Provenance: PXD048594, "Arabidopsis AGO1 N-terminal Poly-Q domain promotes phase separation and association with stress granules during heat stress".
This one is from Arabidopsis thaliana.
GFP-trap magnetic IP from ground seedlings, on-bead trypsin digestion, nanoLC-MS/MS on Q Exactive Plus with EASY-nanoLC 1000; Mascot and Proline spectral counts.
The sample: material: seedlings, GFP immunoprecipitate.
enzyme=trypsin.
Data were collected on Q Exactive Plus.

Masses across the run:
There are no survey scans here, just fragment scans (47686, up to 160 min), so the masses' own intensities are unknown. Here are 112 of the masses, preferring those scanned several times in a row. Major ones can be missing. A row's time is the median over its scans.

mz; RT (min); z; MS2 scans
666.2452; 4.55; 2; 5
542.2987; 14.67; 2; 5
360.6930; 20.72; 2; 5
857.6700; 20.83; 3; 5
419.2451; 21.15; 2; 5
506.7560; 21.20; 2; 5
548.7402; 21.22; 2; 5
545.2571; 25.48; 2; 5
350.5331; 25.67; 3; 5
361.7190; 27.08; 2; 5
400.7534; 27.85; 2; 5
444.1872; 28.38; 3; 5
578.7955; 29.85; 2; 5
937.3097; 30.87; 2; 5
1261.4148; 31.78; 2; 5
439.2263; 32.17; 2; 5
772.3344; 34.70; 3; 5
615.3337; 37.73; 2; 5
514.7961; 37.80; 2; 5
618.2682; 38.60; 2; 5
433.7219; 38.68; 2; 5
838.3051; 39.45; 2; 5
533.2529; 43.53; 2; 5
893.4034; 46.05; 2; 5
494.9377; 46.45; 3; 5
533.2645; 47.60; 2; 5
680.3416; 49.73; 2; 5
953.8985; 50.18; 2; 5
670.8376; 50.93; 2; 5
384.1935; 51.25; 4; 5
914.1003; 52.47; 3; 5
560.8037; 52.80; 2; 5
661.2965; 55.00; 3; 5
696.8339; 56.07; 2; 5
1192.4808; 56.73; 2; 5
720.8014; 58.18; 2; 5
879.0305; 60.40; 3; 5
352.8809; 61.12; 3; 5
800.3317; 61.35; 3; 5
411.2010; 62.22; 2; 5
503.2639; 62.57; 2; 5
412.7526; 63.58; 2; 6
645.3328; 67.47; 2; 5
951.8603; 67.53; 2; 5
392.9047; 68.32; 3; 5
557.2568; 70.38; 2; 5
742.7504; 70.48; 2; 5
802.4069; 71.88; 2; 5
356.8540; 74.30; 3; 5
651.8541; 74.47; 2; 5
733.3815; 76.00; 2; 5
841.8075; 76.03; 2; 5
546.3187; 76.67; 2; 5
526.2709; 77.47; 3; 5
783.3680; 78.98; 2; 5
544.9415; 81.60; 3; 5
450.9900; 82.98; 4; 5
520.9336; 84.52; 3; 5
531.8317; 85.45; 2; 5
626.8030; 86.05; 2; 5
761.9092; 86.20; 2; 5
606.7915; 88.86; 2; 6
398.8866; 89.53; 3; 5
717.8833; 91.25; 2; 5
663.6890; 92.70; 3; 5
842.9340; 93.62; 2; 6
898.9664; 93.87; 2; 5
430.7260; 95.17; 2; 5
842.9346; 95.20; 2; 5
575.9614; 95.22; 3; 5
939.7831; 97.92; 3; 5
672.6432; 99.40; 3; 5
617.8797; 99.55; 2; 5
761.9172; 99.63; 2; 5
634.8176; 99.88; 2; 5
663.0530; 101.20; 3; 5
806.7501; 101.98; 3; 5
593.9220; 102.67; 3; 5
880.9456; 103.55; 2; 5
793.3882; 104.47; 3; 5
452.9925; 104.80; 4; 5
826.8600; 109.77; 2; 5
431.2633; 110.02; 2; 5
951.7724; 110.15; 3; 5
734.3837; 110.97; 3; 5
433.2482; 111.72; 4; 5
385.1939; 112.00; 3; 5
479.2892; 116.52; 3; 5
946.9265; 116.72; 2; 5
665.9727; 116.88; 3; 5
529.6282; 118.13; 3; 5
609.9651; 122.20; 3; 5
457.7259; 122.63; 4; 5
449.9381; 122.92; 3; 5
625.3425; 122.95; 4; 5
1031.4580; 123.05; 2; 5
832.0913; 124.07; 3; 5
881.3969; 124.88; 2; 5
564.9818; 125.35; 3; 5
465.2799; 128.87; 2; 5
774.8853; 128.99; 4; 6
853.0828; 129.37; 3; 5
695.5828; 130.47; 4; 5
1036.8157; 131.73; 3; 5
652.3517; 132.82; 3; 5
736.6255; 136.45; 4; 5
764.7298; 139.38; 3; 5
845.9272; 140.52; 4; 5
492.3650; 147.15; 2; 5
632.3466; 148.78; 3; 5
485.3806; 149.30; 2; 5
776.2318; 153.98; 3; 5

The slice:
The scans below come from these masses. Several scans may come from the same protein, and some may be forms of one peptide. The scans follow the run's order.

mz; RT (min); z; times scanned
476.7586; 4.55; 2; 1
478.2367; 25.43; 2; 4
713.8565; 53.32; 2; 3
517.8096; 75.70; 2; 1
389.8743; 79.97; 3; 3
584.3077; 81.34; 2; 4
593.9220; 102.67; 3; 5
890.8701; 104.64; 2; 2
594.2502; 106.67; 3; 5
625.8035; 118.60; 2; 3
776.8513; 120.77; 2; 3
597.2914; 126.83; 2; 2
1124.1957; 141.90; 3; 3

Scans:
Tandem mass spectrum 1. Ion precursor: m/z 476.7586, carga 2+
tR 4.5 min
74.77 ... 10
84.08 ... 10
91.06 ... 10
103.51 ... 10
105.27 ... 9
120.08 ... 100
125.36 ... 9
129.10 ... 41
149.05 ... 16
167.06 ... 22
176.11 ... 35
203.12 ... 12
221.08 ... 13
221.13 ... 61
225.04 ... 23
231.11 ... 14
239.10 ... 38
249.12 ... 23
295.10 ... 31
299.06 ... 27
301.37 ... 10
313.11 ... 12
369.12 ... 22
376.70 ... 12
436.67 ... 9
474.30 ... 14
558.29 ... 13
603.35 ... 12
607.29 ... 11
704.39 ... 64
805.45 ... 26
First choice: FTTEQKAK [85%]
From: Beta-glucosidase 23 (BGLU23, Q9SR37)
Peak assignments:
| m/z | ion |
|---|---|
| 84.08 | K-NH3 immonium |
| 120.08 | F immonium |
| 129.10 | y1-H2O |
| 221.13 | a2 |
| 231.11 | b2-H2O |
| 249.12 | b2 |
| 474.30 | y4 |
| 603.35 | y5 |
| 704.39 | y6 |
| 805.45 | y7 |

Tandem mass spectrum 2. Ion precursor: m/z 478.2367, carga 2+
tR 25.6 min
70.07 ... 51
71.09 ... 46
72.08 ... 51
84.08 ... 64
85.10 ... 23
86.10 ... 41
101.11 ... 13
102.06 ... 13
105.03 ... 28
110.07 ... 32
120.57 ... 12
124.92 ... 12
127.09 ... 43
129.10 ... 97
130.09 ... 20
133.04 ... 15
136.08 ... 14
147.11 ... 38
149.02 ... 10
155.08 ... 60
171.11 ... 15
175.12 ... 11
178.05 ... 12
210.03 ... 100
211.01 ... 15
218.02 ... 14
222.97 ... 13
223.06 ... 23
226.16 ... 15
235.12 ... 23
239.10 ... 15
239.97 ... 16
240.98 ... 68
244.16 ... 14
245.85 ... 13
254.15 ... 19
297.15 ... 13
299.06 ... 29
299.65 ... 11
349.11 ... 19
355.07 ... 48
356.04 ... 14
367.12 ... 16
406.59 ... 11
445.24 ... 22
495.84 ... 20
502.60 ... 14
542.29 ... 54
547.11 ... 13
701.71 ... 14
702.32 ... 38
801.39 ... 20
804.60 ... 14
First choice: GPVC[Carbamidomethyl]PPSNK [99%]
From: Beta-glucosidase 23 (BGLU23, Q9SR37)
Peak assignments:
| m/z | ion |
|---|---|
| 70.07 | P immonium |
| 72.08 | V immonium |
| 84.08 | K-NH3 immonium |
| 101.11 | K immonium |
| 127.09 | a2 |
| 129.10 | y1-H2O |
| 130.09 | y1-NH3 |
| 133.04 | C(cam) immonium |
| 147.11 | y1 |
| 155.08 | b2 |
| 226.16 | a3 |
| 254.15 | b3 |
| 445.24 | y4 |
| 542.29 | y5 |
| 702.32 | y6 |
| 801.39 | y7 |

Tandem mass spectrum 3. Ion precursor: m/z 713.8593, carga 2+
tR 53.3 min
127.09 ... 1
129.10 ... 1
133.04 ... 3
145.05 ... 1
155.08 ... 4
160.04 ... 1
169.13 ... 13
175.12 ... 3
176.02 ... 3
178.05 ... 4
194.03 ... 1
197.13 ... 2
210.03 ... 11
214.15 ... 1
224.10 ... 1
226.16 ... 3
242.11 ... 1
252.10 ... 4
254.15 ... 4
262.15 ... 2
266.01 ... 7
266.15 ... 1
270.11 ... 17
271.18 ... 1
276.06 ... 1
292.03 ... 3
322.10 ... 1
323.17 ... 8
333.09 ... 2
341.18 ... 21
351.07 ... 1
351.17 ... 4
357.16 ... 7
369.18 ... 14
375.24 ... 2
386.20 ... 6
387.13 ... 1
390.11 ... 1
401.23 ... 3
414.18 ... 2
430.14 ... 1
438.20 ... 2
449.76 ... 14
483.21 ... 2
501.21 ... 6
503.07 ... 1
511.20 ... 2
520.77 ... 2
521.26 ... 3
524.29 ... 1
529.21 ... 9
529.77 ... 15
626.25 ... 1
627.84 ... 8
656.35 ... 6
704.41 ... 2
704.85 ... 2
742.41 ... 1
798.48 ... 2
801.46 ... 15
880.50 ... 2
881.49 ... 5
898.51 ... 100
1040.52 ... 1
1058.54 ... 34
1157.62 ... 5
First choice: DGPVC[Carbamidomethyl]PPSNKLSR [99%]
From: Beta-glucosidase 23 (BGLU23, Q9SR37)
Peak assignments:
| m/z | ion |
|---|---|
| 127.09 | GP-CO internal |
| 133.04 | C(cam) immonium |
| 155.08 | GP internal |
| 169.13 | PV-CO internal |
| 175.12 | y1 |
| 197.13 | PV internal |
| 242.11 | a3 |
| 252.10 | b3-H2O |
| 254.15 | GPV internal |
| 262.15 | y2 |
| 270.11 | b3 |
| 341.18 | a4 |
| 351.17 | b4-H2O |
| 357.16 | PVC[Carbamidomethyl] internal |
| 369.18 | b4 |
| 375.24 | y3 |
| 401.23 | y7^2 |
| 414.18 | GPVC[Carbamidomethyl] internal |
| 449.76 | y8^2 |
| 501.21 | a5 |
| 511.20 | b5-H2O |
| 520.77 | y9-H2O^2 |
| 521.26 | y9-NH3^2 |
| 524.29 | PPSNK internal |
| 529.21 | b5 |
| 529.77 | y9^2 |
| 626.25 | b6 |
| 627.84 | y11^2 |
| 656.35 | y12^2 |
| 704.41 | y6 |
| 704.85 | precursor-H2O^2 |
| 801.46 | y7 |
| 880.50 | y8-H2O |
| 881.49 | y8-NH3 |
| 898.51 | y8 |
| 1040.52 | y9-H2O |
| 1058.54 | y9 |
| 1157.62 | y10 |

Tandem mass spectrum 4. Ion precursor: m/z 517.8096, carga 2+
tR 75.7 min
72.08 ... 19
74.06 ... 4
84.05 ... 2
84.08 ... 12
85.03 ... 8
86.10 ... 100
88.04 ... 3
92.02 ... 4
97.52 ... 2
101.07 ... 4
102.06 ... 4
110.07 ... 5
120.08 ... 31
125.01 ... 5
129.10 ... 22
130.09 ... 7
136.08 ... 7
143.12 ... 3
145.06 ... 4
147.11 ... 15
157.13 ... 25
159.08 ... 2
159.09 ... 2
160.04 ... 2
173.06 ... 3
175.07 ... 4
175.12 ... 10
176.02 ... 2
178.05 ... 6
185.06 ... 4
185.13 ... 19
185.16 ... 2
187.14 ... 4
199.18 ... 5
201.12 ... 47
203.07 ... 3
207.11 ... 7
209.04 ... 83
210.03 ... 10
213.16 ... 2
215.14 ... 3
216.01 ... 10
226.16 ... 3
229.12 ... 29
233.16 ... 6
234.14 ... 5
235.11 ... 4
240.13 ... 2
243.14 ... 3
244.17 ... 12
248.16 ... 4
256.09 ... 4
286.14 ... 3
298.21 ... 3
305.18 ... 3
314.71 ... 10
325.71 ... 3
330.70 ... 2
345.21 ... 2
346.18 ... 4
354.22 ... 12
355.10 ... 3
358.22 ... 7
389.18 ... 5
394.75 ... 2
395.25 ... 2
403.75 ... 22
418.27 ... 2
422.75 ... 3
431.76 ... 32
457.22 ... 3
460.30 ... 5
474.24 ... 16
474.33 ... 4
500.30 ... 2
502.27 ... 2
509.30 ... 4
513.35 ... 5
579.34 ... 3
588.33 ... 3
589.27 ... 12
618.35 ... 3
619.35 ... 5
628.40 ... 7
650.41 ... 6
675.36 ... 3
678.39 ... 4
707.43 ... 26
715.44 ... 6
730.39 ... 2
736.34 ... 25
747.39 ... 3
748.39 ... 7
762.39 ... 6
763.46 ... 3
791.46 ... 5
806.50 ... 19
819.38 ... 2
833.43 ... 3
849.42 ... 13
First choice: DIVGHRLPK [99%]
From: Beta-glucosidase 23 (BGLU23, Q9SR37) (or a close relative)
Peak assignments:
| m/z | ion |
|---|---|
| 72.08 | V immonium |
| 84.08 | K-NH3 immonium |
| 86.10 | L/I immonium |
| 88.04 | a1 |
| 110.07 | H immonium |
| 129.10 | y1-H2O |
| 130.09 | y1-NH3 |
| 147.11 | y1 |
| 201.12 | a2 |
| 226.16 | y2-H2O |
| 229.12 | b2 |
| 244.17 | y2 |
| 325.71 | y5^2 |
| 354.22 | y6^2 |
| 403.75 | y7^2 |
| 460.30 | y8^2 |
| 509.30 | precursor-NH3^2 |
| 513.35 | y4 |
| 650.41 | y5 |
| 707.43 | y6 |
| 806.50 | y7 |
Probable second peptide in the scan: DGLEAELASK, 2+, precursor 516.76. Ions: b2 173.06, y2 234.14, b3 286.14, y3 305.18, y4 418.27, y6 618.35, y7 747.39

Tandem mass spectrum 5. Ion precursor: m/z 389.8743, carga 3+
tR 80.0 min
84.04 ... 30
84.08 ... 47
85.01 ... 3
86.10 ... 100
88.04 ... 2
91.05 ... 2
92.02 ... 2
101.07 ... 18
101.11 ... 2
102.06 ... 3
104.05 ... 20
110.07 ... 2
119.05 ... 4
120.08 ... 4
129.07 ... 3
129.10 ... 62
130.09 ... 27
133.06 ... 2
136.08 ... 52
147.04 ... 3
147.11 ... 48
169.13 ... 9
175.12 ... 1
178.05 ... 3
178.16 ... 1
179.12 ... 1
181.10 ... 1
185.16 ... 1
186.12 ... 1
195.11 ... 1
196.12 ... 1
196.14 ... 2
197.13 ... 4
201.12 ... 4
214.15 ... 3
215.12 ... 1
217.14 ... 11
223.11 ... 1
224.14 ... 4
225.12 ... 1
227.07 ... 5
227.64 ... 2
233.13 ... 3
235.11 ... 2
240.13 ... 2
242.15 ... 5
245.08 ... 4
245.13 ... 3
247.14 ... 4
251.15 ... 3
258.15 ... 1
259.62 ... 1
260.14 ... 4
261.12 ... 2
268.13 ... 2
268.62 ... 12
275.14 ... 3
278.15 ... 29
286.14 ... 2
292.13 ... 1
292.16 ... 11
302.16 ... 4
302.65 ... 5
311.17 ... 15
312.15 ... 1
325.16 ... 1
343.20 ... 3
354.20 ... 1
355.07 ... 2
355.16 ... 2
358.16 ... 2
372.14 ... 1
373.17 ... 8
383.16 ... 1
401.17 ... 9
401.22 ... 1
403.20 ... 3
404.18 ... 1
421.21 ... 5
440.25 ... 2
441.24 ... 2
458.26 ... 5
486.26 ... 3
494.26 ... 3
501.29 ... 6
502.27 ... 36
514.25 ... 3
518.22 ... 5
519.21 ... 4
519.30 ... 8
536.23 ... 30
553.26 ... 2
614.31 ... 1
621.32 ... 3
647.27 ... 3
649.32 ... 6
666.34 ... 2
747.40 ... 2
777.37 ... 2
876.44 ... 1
First choice: YKEDIQLMK [99%]
From: Beta-glucosidase 23 (BGLU23, Q9SR37) (or a close relative)
Peak assignments:
| m/z | ion |
|---|---|
| 84.04 | E-H2O immonium |
| 84.08 | K-NH3 immonium |
| 86.10 | L/I immonium |
| 88.04 | D immonium |
| 101.07 | Q immonium |
| 101.11 | K immonium |
| 102.06 | E immonium |
| 104.05 | M immonium |
| 129.10 | y1-H2O |
| 130.09 | y1-NH3 |
| 136.08 | Y immonium |
| 147.11 | y1 |
| 196.12 | y3^2 |
| 214.15 | IQ-CO internal |
| 217.14 | LM-CO internal |
| 227.07 | ED-H2O internal |
| 240.13 | KE-H2O internal |
| 242.15 | IQ internal |
| 245.08 | ED internal |
| 245.13 | LM internal |
| 258.15 | KE internal |
| 259.62 | b4-H2O^2 |
| 260.14 | y2-H2O |
| 261.12 | y2-NH3 |
| 268.62 | b4^2 |
| 275.14 | b2-NH3 |
| 278.15 | y2 |
| 292.16 | b2 |
| 325.16 | b5^2 |
| 358.16 | EDI internal |
| 373.17 | KED internal |
| 403.20 | b3-H2O |
| 404.18 | b3-NH3 |
| 421.21 | b3 |
| 486.26 | KEDI internal |
| 494.26 | y8-NH3^2 |
| 501.29 | y4-H2O |
| 502.27 | y4-NH3 |
| 518.22 | b4-H2O |
| 519.21 | b4-NH3 |
| 519.30 | y4 |
| 536.23 | b4 |
| 649.32 | b5 |
| 747.40 | y6 |
| 777.37 | b6 |
| 876.44 | y7 |

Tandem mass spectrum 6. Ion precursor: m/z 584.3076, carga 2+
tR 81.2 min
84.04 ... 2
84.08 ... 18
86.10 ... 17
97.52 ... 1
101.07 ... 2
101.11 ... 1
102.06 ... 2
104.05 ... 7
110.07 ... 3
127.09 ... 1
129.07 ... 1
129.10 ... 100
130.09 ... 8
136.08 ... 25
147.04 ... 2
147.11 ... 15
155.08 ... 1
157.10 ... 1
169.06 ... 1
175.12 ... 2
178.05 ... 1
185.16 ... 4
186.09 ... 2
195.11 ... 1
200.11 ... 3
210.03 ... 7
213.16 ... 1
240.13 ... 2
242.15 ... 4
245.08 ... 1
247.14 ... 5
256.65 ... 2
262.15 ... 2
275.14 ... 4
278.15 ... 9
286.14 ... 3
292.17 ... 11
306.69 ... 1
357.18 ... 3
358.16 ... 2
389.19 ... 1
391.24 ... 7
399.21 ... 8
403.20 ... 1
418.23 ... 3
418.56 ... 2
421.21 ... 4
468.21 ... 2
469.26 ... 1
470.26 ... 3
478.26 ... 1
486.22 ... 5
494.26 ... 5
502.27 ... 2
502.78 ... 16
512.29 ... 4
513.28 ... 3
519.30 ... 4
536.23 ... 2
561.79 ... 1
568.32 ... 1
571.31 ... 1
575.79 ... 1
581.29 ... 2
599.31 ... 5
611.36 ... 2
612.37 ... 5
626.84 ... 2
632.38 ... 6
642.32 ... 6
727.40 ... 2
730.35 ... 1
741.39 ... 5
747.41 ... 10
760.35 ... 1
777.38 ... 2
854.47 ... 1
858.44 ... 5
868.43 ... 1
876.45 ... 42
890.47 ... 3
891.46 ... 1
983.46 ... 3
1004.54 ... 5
Same neutral mass as scan 5, at another charge. Shared peaks include scan 5's b3, b4, b6, y1, y2, y4, y6 and y7.
First choice: YKEDIQLMK [99%]
From: Beta-glucosidase 23 (BGLU23, Q9SR37) (or a close relative)
Peak assignments:
| m/z | ion |
|---|---|
| 84.04 | E-H2O immonium |
| 84.08 | K-NH3 immonium |
| 86.10 | L/I immonium |
| 101.07 | Q immonium |
| 101.11 | K immonium |
| 102.06 | E immonium |
| 104.05 | M immonium |
| 129.10 | y1-H2O |
| 130.09 | y1-NH3 |
| 136.08 | Y immonium |
| 147.11 | y1 |
| 242.15 | IQ internal |
| 245.08 | ED internal |
| 275.14 | b2-NH3 |
| 278.15 | y2 |
| 292.17 | b2 |
| 357.18 | DIQ internal |
| 358.16 | EDI internal |
| 389.19 | b6^2 |
| 391.24 | y3 |
| 403.20 | b3-H2O |
| 421.21 | b3 |
| 470.26 | DIQL internal |
| 494.26 | y8-NH3^2 |
| 502.27 | y4-NH3 |
| 502.78 | y8^2 |
| 519.30 | y4 |
| 536.23 | b4 |
| 575.79 | precursor-NH3^2 |
| 632.38 | y5 |
| 747.41 | y6 |
| 760.35 | b6-NH3 |
| 777.38 | b6 |
| 858.44 | y7-H2O |
| 876.45 | y7 |
| 890.47 | b7 |
| 1004.54 | y8 |

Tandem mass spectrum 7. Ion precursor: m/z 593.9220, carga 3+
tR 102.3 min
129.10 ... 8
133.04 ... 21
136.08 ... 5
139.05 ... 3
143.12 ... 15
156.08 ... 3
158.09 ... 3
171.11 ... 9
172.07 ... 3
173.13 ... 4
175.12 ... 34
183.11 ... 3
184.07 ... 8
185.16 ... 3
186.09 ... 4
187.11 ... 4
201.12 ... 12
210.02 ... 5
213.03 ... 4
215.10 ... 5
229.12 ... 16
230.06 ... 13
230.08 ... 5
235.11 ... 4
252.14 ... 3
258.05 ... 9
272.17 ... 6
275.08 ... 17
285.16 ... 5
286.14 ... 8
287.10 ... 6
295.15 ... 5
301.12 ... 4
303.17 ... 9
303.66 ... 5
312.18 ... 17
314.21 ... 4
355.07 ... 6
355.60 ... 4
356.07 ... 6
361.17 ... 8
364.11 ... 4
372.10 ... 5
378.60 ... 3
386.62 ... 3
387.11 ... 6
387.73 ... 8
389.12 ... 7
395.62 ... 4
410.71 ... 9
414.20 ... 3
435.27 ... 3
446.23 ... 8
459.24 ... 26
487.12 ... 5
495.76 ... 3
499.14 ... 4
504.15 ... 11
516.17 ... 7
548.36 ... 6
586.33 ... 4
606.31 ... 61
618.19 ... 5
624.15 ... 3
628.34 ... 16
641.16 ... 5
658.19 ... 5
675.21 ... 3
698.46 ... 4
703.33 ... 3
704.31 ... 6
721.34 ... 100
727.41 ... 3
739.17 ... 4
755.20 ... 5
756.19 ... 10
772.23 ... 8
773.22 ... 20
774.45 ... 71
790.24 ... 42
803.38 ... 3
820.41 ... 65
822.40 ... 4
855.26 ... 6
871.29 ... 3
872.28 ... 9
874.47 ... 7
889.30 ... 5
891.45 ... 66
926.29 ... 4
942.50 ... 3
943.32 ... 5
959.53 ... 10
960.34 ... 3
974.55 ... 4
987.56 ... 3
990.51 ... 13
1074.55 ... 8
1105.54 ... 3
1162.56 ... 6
First choice: C[Carbamidomethyl]NNDNGDVAVDFFHR [99%]
From: Beta-glucosidase 23 (BGLU23, Q9SR37)
Peak assignments:
| m/z | ion |
|---|---|
| 133.04 | a1 |
| 143.12 | VA-CO internal |
| 158.09 | y1-NH3 |
| 171.11 | VA internal |
| 172.07 | NG internal |
| 175.12 | y1 |
| 187.11 | DV-CO internal |
| 215.10 | DV internal |
| 230.08 | ND internal |
| 258.05 | b2-NH3 |
| 275.08 | b2 |
| 286.14 | DVA internal |
| 287.10 | DNG internal |
| 295.15 | y2-NH3 |
| 303.66 | y4^2 |
| 312.18 | y2 |
| 361.17 | y5^2 |
| 372.10 | b3-NH3 |
| 389.12 | b3 |
| 410.71 | y6^2 |
| 446.23 | y7^2 |
| 459.24 | y3 |
| 487.12 | b4-NH3 |
| 495.76 | y8^2 |
| 504.15 | b4 |
| 606.31 | y4 |
| 618.19 | b5 |
| 658.19 | b6-NH3 |
| 675.21 | b6 |
| 703.33 | y5-H2O |
| 704.31 | y5-NH3 |
| 721.34 | y5 |
| 772.23 | b7-H2O |
| 773.22 | b7-NH3 |
| 790.24 | b7 |
| 803.38 | y6-NH3 |
| 820.41 | y6 |
| 871.29 | b8-H2O |
| 872.28 | b8-NH3 |
| 889.30 | b8 |
| 891.45 | y7 |
| 943.32 | b9-NH3 |
| 960.34 | b9 |
| 990.51 | y8 |
| 1105.54 | y9 |
| 1162.56 | y10 |

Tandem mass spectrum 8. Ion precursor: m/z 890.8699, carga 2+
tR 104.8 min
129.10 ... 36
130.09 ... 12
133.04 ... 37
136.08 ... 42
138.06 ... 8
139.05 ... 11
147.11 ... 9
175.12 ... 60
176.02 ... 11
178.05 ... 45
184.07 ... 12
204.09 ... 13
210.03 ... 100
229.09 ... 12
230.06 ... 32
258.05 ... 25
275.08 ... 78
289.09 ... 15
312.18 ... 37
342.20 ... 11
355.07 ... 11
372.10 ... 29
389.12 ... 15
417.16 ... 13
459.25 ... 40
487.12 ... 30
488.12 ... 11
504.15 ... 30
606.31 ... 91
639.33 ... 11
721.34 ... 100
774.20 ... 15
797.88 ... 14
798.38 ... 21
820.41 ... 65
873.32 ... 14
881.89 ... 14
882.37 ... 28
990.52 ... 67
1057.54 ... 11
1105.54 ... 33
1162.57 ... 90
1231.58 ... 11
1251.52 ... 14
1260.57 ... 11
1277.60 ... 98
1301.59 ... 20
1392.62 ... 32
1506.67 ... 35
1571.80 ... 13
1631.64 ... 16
Against scan 7, this peptide measures about 0.98 Da heavier. Shared peaks include scan 7's y2, y3, y4, y5, y6, y8, y9 and y10.
First choice: C[Carbamidomethyl]NNDN[Deamidated]GDVAVDFFHR [99%]
From: Beta-glucosidase 23 (BGLU23, Q9SR37)
Peak assignments:
| m/z | ion |
|---|---|
| 133.04 | a1 |
| 175.12 | y1 |
| 229.09 | NN internal |
| 258.05 | b2-NH3 |
| 275.08 | b2 |
| 312.18 | y2 |
| 372.10 | b3-NH3 |
| 389.12 | b3 |
| 459.25 | y3 |
| 487.12 | b4-NH3 |
| 504.15 | b4 |
| 606.31 | y4 |
| 721.34 | y5 |
| 774.20 | b7-NH3 |
| 820.41 | y6 |
| 882.37 | precursor-NH3^2 |
| 990.52 | y8 |
| 1105.54 | y9 |
| 1162.57 | y10 |
| 1260.57 | y11-NH3 |
| 1277.60 | y11 |
| 1392.62 | y12 |
| 1506.67 | y13 |

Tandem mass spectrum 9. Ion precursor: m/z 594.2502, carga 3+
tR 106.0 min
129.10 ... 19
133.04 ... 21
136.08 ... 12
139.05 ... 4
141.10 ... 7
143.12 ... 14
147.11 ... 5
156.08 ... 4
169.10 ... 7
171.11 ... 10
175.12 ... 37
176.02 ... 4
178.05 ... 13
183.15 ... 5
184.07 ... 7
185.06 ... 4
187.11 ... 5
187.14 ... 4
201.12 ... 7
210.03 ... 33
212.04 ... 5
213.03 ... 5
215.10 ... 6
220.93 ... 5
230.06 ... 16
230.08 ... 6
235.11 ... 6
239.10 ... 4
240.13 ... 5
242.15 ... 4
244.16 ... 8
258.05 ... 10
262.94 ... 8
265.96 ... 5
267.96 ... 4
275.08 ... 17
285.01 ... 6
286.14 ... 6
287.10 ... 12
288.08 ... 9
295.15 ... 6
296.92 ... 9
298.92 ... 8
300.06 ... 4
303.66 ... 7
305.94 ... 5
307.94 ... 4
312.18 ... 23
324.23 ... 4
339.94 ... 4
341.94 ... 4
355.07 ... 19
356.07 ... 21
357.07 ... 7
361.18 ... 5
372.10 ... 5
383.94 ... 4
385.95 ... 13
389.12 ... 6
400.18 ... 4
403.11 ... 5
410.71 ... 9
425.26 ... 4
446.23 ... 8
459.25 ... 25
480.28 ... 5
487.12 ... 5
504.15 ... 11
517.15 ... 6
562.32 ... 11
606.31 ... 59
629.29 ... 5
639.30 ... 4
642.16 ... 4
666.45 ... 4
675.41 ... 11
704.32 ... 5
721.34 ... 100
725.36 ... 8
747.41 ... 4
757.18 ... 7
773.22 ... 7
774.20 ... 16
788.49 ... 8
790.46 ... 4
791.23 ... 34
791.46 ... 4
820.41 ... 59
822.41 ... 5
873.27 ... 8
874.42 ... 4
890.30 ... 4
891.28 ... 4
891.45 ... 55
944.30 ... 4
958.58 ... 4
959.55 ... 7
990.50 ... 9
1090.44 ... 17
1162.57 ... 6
The same neutral mass as scan 8, at another charge. The peaks in common include that scan's b4, y1, y2, y3, y4, y5, y6 and y10.
First choice: C[Carbamidomethyl]NNDN[Deamidated]GDVAVDFFHR [98%]
From: Beta-glucosidase 23 (BGLU23, Q9SR37)
Peak assignments:
| m/z | ion |
|---|---|
| 133.04 | a1 |
| 143.12 | VA-CO internal |
| 171.11 | VA internal |
| 175.12 | y1 |
| 187.11 | DV-CO internal |
| 215.10 | DV internal |
| 230.08 | ND internal |
| 258.05 | b2-NH3 |
| 275.08 | b2 |
| 286.14 | DVA internal |
| 288.08 | DN[Deamidated]G internal |
| 295.15 | y2-NH3 |
| 303.66 | y4^2 |
| 312.18 | y2 |
| 361.18 | y5^2 |
| 372.10 | b3-NH3 |
| 389.12 | b3 |
| 403.11 | DN[Deamidated]GD internal |
| 410.71 | y6^2 |
| 446.23 | y7^2 |
| 459.25 | y3 |
| 487.12 | b4-NH3 |
| 504.15 | b4 |
| 606.31 | y4 |
| 639.30 | y11^2 |
| 721.34 | y5 |
| 773.22 | b7-H2O |
| 774.20 | b7-NH3 |
| 791.23 | b7 |
| 820.41 | y6 |
| 873.27 | b8-NH3 |
| 874.42 | y7-NH3 |
| 890.30 | b8 |
| 891.45 | y7 |
| 944.30 | b9-NH3 |
| 1162.57 | y10 |

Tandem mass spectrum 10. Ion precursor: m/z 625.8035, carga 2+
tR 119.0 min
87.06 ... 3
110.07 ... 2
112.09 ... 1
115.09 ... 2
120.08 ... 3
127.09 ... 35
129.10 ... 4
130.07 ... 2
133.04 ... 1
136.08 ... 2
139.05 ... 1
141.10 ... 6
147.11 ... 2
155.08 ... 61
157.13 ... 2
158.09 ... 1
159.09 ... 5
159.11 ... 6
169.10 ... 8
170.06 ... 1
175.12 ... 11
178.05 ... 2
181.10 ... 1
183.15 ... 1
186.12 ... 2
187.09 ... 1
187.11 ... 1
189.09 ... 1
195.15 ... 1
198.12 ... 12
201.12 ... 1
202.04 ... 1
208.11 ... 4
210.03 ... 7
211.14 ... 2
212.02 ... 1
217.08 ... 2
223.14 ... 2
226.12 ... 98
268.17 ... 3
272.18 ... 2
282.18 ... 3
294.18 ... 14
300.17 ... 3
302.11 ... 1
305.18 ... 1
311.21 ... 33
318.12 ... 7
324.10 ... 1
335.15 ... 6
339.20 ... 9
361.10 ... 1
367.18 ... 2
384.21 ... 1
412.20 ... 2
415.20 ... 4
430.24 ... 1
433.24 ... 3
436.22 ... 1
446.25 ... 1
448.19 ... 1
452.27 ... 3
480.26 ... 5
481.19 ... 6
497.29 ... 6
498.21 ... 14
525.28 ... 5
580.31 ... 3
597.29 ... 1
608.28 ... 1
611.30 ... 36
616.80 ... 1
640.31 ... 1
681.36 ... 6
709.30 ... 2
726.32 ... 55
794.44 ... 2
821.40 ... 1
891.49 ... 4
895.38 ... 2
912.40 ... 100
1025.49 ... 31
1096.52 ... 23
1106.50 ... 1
First choice: GPALWDIYC[Carbamidomethyl]R [99%]
From: Beta-glucosidase 23 (BGLU23, Q9SR37) (or a close relative)
Peak assignments:
| m/z | ion |
|---|---|
| 112.09 | R-NH3 immonium |
| 127.09 | a2 |
| 133.04 | C(cam) immonium |
| 136.08 | Y immonium |
| 141.10 | PA-CO internal |
| 155.08 | b2 |
| 158.09 | y1-NH3 |
| 159.09 | W immonium |
| 169.10 | PA internal |
| 175.12 | y1 |
| 198.12 | a3 |
| 208.11 | b3-H2O |
| 226.12 | b3 |
| 272.18 | LW-CO internal |
| 282.18 | PAL internal |
| 300.17 | LW internal |
| 302.11 | WD internal |
| 311.21 | a4 |
| 318.12 | y2-NH3 |
| 324.10 | YC[Carbamidomethyl] internal |
| 335.15 | y2 |
| 339.20 | b4 |
| 415.20 | LWD internal |
| 448.19 | y6-NH3^2 |
| 481.19 | y3-NH3 |
| 497.29 | a5 |
| 498.21 | y3 |
| 525.28 | b5 |
| 597.29 | y9^2 |
| 611.30 | y4 |
| 616.80 | precursor-H2O^2 |
| 640.31 | b6 |
| 709.30 | y5-NH3 |
| 726.32 | y5 |
| 895.38 | y6-NH3 |
| 912.40 | y6 |
| 1025.49 | y7 |
| 1096.52 | y8 |

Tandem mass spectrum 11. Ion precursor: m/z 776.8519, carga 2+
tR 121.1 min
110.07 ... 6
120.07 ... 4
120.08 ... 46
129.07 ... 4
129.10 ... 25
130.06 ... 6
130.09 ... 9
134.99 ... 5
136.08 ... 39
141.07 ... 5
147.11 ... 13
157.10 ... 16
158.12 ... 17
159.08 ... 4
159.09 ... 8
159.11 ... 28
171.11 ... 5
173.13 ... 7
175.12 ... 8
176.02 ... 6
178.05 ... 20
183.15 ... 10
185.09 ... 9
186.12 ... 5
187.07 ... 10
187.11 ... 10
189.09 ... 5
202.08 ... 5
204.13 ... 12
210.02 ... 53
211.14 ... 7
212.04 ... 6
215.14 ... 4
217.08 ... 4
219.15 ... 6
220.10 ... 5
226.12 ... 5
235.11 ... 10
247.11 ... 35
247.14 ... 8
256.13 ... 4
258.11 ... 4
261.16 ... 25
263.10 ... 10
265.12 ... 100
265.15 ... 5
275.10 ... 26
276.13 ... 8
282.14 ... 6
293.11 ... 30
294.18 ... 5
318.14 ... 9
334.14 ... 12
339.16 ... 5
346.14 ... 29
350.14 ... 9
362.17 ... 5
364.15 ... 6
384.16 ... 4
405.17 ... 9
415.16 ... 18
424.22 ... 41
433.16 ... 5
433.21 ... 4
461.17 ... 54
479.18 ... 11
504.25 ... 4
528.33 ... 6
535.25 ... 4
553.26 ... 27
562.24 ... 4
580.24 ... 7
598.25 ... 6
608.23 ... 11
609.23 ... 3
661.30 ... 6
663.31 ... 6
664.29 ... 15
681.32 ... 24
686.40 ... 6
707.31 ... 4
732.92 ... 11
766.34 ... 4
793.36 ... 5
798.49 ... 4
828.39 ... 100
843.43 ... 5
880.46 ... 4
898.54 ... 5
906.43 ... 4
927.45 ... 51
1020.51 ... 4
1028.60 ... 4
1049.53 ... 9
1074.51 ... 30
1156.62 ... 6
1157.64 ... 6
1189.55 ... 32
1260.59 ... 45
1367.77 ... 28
First choice: EYADFVFQEYGGK [99%]
From: Beta-glucosidase 23 (BGLU23, Q9SR37)
Peak assignments:
| m/z | ion |
|---|---|
| 120.08 | F immonium |
| 129.10 | y1-H2O |
| 130.09 | y1-NH3 |
| 136.08 | Y immonium |
| 147.11 | y1 |
| 159.08 | AD-CO internal |
| 186.12 | y2-H2O |
| 187.07 | AD internal |
| 187.11 | y2-NH3 |
| 204.13 | y2 |
| 219.15 | FV-CO internal |
| 235.11 | YA internal |
| 247.14 | FV internal |
| 258.11 | QE internal |
| 261.16 | y3 |
| 263.10 | DF internal |
| 265.12 | a2 |
| 275.10 | b2-H2O |
| 276.13 | FQ internal |
| 293.11 | b2 |
| 334.14 | ADF internal |
| 346.14 | b3-H2O |
| 350.14 | YAD internal |
| 362.17 | DFV internal |
| 364.15 | b3 |
| 405.17 | FQE internal |
| 424.22 | y4 |
| 461.17 | b4-H2O |
| 479.18 | b4 |
| 535.25 | y5-H2O |
| 553.26 | y5 |
| 608.23 | b5-H2O |
| 663.31 | y6-H2O |
| 664.29 | y6-NH3 |
| 681.32 | y6 |
| 707.31 | b6-H2O |
| 828.39 | y7 |
| 927.45 | y8 |
| 1074.51 | y9 |
| 1189.55 | y10 |
| 1260.59 | y11 |

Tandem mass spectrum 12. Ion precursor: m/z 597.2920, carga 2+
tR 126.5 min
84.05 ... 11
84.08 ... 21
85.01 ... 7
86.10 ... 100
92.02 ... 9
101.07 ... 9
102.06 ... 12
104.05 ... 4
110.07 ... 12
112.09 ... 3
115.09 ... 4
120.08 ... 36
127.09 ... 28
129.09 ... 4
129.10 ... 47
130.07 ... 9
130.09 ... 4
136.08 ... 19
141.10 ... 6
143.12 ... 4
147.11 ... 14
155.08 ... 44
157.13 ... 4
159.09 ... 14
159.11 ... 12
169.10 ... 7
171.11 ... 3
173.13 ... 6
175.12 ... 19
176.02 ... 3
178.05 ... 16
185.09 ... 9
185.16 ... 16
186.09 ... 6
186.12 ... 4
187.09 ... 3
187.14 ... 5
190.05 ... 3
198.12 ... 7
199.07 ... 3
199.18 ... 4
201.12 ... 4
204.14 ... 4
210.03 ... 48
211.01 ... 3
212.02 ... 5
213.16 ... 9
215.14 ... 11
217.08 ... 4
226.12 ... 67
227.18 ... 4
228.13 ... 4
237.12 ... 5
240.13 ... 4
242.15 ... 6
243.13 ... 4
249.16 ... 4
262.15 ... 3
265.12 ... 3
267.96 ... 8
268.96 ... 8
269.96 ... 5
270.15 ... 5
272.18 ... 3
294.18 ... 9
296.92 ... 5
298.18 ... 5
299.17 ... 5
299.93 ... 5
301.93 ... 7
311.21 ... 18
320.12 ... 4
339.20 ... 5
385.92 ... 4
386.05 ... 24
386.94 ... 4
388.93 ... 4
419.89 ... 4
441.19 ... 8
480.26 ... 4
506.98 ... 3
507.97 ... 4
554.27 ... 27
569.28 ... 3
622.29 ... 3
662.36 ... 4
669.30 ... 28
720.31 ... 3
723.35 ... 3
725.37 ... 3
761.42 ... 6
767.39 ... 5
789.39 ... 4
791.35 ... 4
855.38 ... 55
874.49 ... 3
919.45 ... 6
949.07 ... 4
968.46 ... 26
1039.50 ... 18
Compared with scan 10, the neutral mass is about 57.02 Da lighter. Shared peaks include scan 10's b2, b3, b4 and y1. Shifted by that mass: scan 10's y3 to 441.19, y4 to 554.27, y5 to 669.30, y6 to 855.38, y7 to 968.46.
First choice: GPALWDIYCR [99%]
From: Beta-glucosidase 23 (BGLU23, Q9SR37) (or a close relative)
Peak assignments:
| m/z | ion |
|---|---|
| 86.10 | L/I immonium |
| 112.09 | R-NH3 immonium |
| 127.09 | a2 |
| 136.08 | Y immonium |
| 141.10 | PA-CO internal |
| 155.08 | b2 |
| 159.09 | W immonium |
| 169.10 | PA internal |
| 175.12 | y1 |
| 198.12 | a3 |
| 226.12 | b3 |
| 311.21 | a4 |
| 339.20 | b4 |
| 441.19 | y3 |
| 554.27 | y4 |
| 622.29 | b6-H2O |
| 669.30 | y5 |
| 855.38 | y6 |
| 968.46 | y7 |
| 1039.50 | y8 |

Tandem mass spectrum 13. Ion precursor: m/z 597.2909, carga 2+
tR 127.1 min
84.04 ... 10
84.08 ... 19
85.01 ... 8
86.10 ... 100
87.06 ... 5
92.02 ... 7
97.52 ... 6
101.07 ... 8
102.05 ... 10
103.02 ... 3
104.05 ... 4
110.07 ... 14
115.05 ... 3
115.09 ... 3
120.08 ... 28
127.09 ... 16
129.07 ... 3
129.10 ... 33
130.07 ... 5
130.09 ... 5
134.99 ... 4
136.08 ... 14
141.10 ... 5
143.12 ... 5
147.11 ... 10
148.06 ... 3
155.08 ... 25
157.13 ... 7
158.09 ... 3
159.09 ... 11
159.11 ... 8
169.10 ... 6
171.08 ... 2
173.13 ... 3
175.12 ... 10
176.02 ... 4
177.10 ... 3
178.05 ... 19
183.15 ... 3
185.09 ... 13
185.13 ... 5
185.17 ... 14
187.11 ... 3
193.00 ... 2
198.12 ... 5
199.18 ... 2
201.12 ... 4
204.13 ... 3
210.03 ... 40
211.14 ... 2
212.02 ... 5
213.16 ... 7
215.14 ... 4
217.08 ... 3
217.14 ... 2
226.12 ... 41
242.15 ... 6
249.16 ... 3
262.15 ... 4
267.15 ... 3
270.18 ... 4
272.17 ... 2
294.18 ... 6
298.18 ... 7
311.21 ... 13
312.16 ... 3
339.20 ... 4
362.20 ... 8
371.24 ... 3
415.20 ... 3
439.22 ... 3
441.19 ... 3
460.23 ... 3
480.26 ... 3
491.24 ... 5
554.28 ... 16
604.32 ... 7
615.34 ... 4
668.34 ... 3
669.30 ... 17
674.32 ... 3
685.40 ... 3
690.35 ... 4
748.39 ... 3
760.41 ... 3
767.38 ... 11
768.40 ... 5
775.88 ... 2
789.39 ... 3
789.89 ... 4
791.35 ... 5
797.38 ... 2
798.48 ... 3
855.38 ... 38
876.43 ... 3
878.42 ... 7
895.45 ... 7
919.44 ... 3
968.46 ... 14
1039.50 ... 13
Same precursor as scan 12. Shared peaks include scan 12's b4, y1, y3, y4, y5, y6, y7 and y8.
First choice: GPALWDIYCR [99%]
From: Beta-glucosidase 23 (BGLU23, Q9SR37) (or a close relative)
Peak assignments:
| m/z | ion |
|---|---|
| 86.10 | L/I immonium |
| 127.09 | a2 |
| 136.08 | Y immonium |
| 155.08 | b2 |
| 158.09 | y1-NH3 |
| 159.09 | W immonium |
| 175.12 | y1 |
| 198.12 | a3 |
| 226.12 | b3 |
| 311.21 | a4 |
| 339.20 | b4 |
| 415.20 | LWD internal |
| 441.19 | y3 |
| 554.28 | y4 |
| 669.30 | y5 |
| 855.38 | y6 |
| 968.46 | y7 |
| 1039.50 | y8 |

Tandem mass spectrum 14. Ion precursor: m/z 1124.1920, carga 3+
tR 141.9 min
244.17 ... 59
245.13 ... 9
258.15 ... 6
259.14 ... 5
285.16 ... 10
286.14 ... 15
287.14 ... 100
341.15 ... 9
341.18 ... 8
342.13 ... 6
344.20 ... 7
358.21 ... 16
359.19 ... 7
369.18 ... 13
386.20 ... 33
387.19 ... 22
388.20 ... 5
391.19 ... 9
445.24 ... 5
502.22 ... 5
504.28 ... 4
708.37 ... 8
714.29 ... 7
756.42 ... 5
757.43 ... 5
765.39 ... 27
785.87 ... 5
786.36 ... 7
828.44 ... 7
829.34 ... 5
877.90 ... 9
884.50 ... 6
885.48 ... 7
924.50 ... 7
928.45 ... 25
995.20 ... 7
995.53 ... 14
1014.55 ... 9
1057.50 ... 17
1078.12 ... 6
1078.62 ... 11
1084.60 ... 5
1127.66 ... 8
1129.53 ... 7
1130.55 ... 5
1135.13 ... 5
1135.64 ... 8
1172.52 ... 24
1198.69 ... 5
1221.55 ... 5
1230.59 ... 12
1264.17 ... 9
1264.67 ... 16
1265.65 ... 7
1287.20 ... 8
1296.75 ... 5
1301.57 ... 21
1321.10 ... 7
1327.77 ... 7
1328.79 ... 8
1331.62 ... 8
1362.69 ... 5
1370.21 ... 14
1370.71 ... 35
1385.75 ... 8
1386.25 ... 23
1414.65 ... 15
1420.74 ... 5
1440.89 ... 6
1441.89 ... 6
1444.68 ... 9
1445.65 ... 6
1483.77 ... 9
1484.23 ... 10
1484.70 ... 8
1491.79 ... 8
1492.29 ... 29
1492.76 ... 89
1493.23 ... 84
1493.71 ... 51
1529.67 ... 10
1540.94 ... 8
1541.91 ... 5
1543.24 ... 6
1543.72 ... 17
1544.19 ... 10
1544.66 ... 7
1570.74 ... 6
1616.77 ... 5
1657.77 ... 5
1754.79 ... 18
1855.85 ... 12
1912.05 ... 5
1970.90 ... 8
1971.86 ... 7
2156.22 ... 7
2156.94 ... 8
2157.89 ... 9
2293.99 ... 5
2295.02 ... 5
First choice: N[Deamidated]GITPFVTVFHWDTPQDLEDEYGGFLSER [80%]
From: Beta-glucosidase 23 (BGLU23, Q9SR37), if the peptide is right
Peak assignments:
| m/z | ion |
|---|---|
| 258.15 | a3 |
| 286.14 | b3 |
| 287.14 | y2-NH3 |
| 341.15 | PQD internal |
| 344.20 | PFV internal |
| 359.19 | a4 |
| 369.18 | b4-H2O |
| 387.19 | b4 |
| 391.19 | y3 |
| 445.24 | TPFV internal |
| 504.28 | y4 |
| 708.37 | y6 |
| 765.39 | y7 |
| 877.90 | y15^2 |
| 928.45 | y8 |
| 1057.50 | y9 |
| 1172.52 | y10 |
| 1301.57 | y11 |
| 1321.10 | y22^2 |
| 1414.65 | y12 |
| 1529.67 | y13 |
| 1543.24 | y26^2 |
| 1616.77 | b14 |
| 1754.79 | y15 |
| 1855.85 | y16 |
| 2156.94 | y18 |
| 2293.99 | y19 |

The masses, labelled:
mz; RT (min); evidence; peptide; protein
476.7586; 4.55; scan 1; FTTEQKAK; BGLU23
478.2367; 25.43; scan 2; GPVC[Carbamidomethyl]PPSNK; BGLU23
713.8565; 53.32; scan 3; DGPVC[Carbamidomethyl]PPSNKLSR; BGLU23
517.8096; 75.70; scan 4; DIVGHRLPK; BGLU23 (or a close relative)
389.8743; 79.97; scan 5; YKEDIQLMK; BGLU23 (or a close relative)
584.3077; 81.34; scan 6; YKEDIQLMK; BGLU23 (or a close relative)
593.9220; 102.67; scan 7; C[Carbamidomethyl]NNDNGDVAVDFFHR; BGLU23
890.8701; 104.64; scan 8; C[Carbamidomethyl]NNDN[Deamidated]GDVAVDFFHR; BGLU23
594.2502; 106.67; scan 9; C[Carbamidomethyl]NNDN[Deamidated]GDVAVDFFHR; BGLU23
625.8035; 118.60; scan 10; GPALWDIYC[Carbamidomethyl]R; BGLU23 (or a close relative)
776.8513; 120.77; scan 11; EYADFVFQEYGGK; BGLU23
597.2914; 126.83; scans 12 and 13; GPALWDIYCR; BGLU23 (or a close relative)
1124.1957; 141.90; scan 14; N[Deamidated]GITPFVTVFHWDTPQDLEDEYGGFLSER (uncertain); BGLU23, if the peptide is right

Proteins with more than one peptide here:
- Scans 1, 2, 3, 4, 5, 6, 7, 8, 9, 10, 11, 12 and 13: 8 peptides of Beta-glucosidase 23 (BGLU23, Q9SR37). These scans cover residues 25-37, 65-74, 80-103, 182-194 and 317-333 of its 524 residues. 3 of the peptides could also come from a close relative. Scan 14 may belong here too.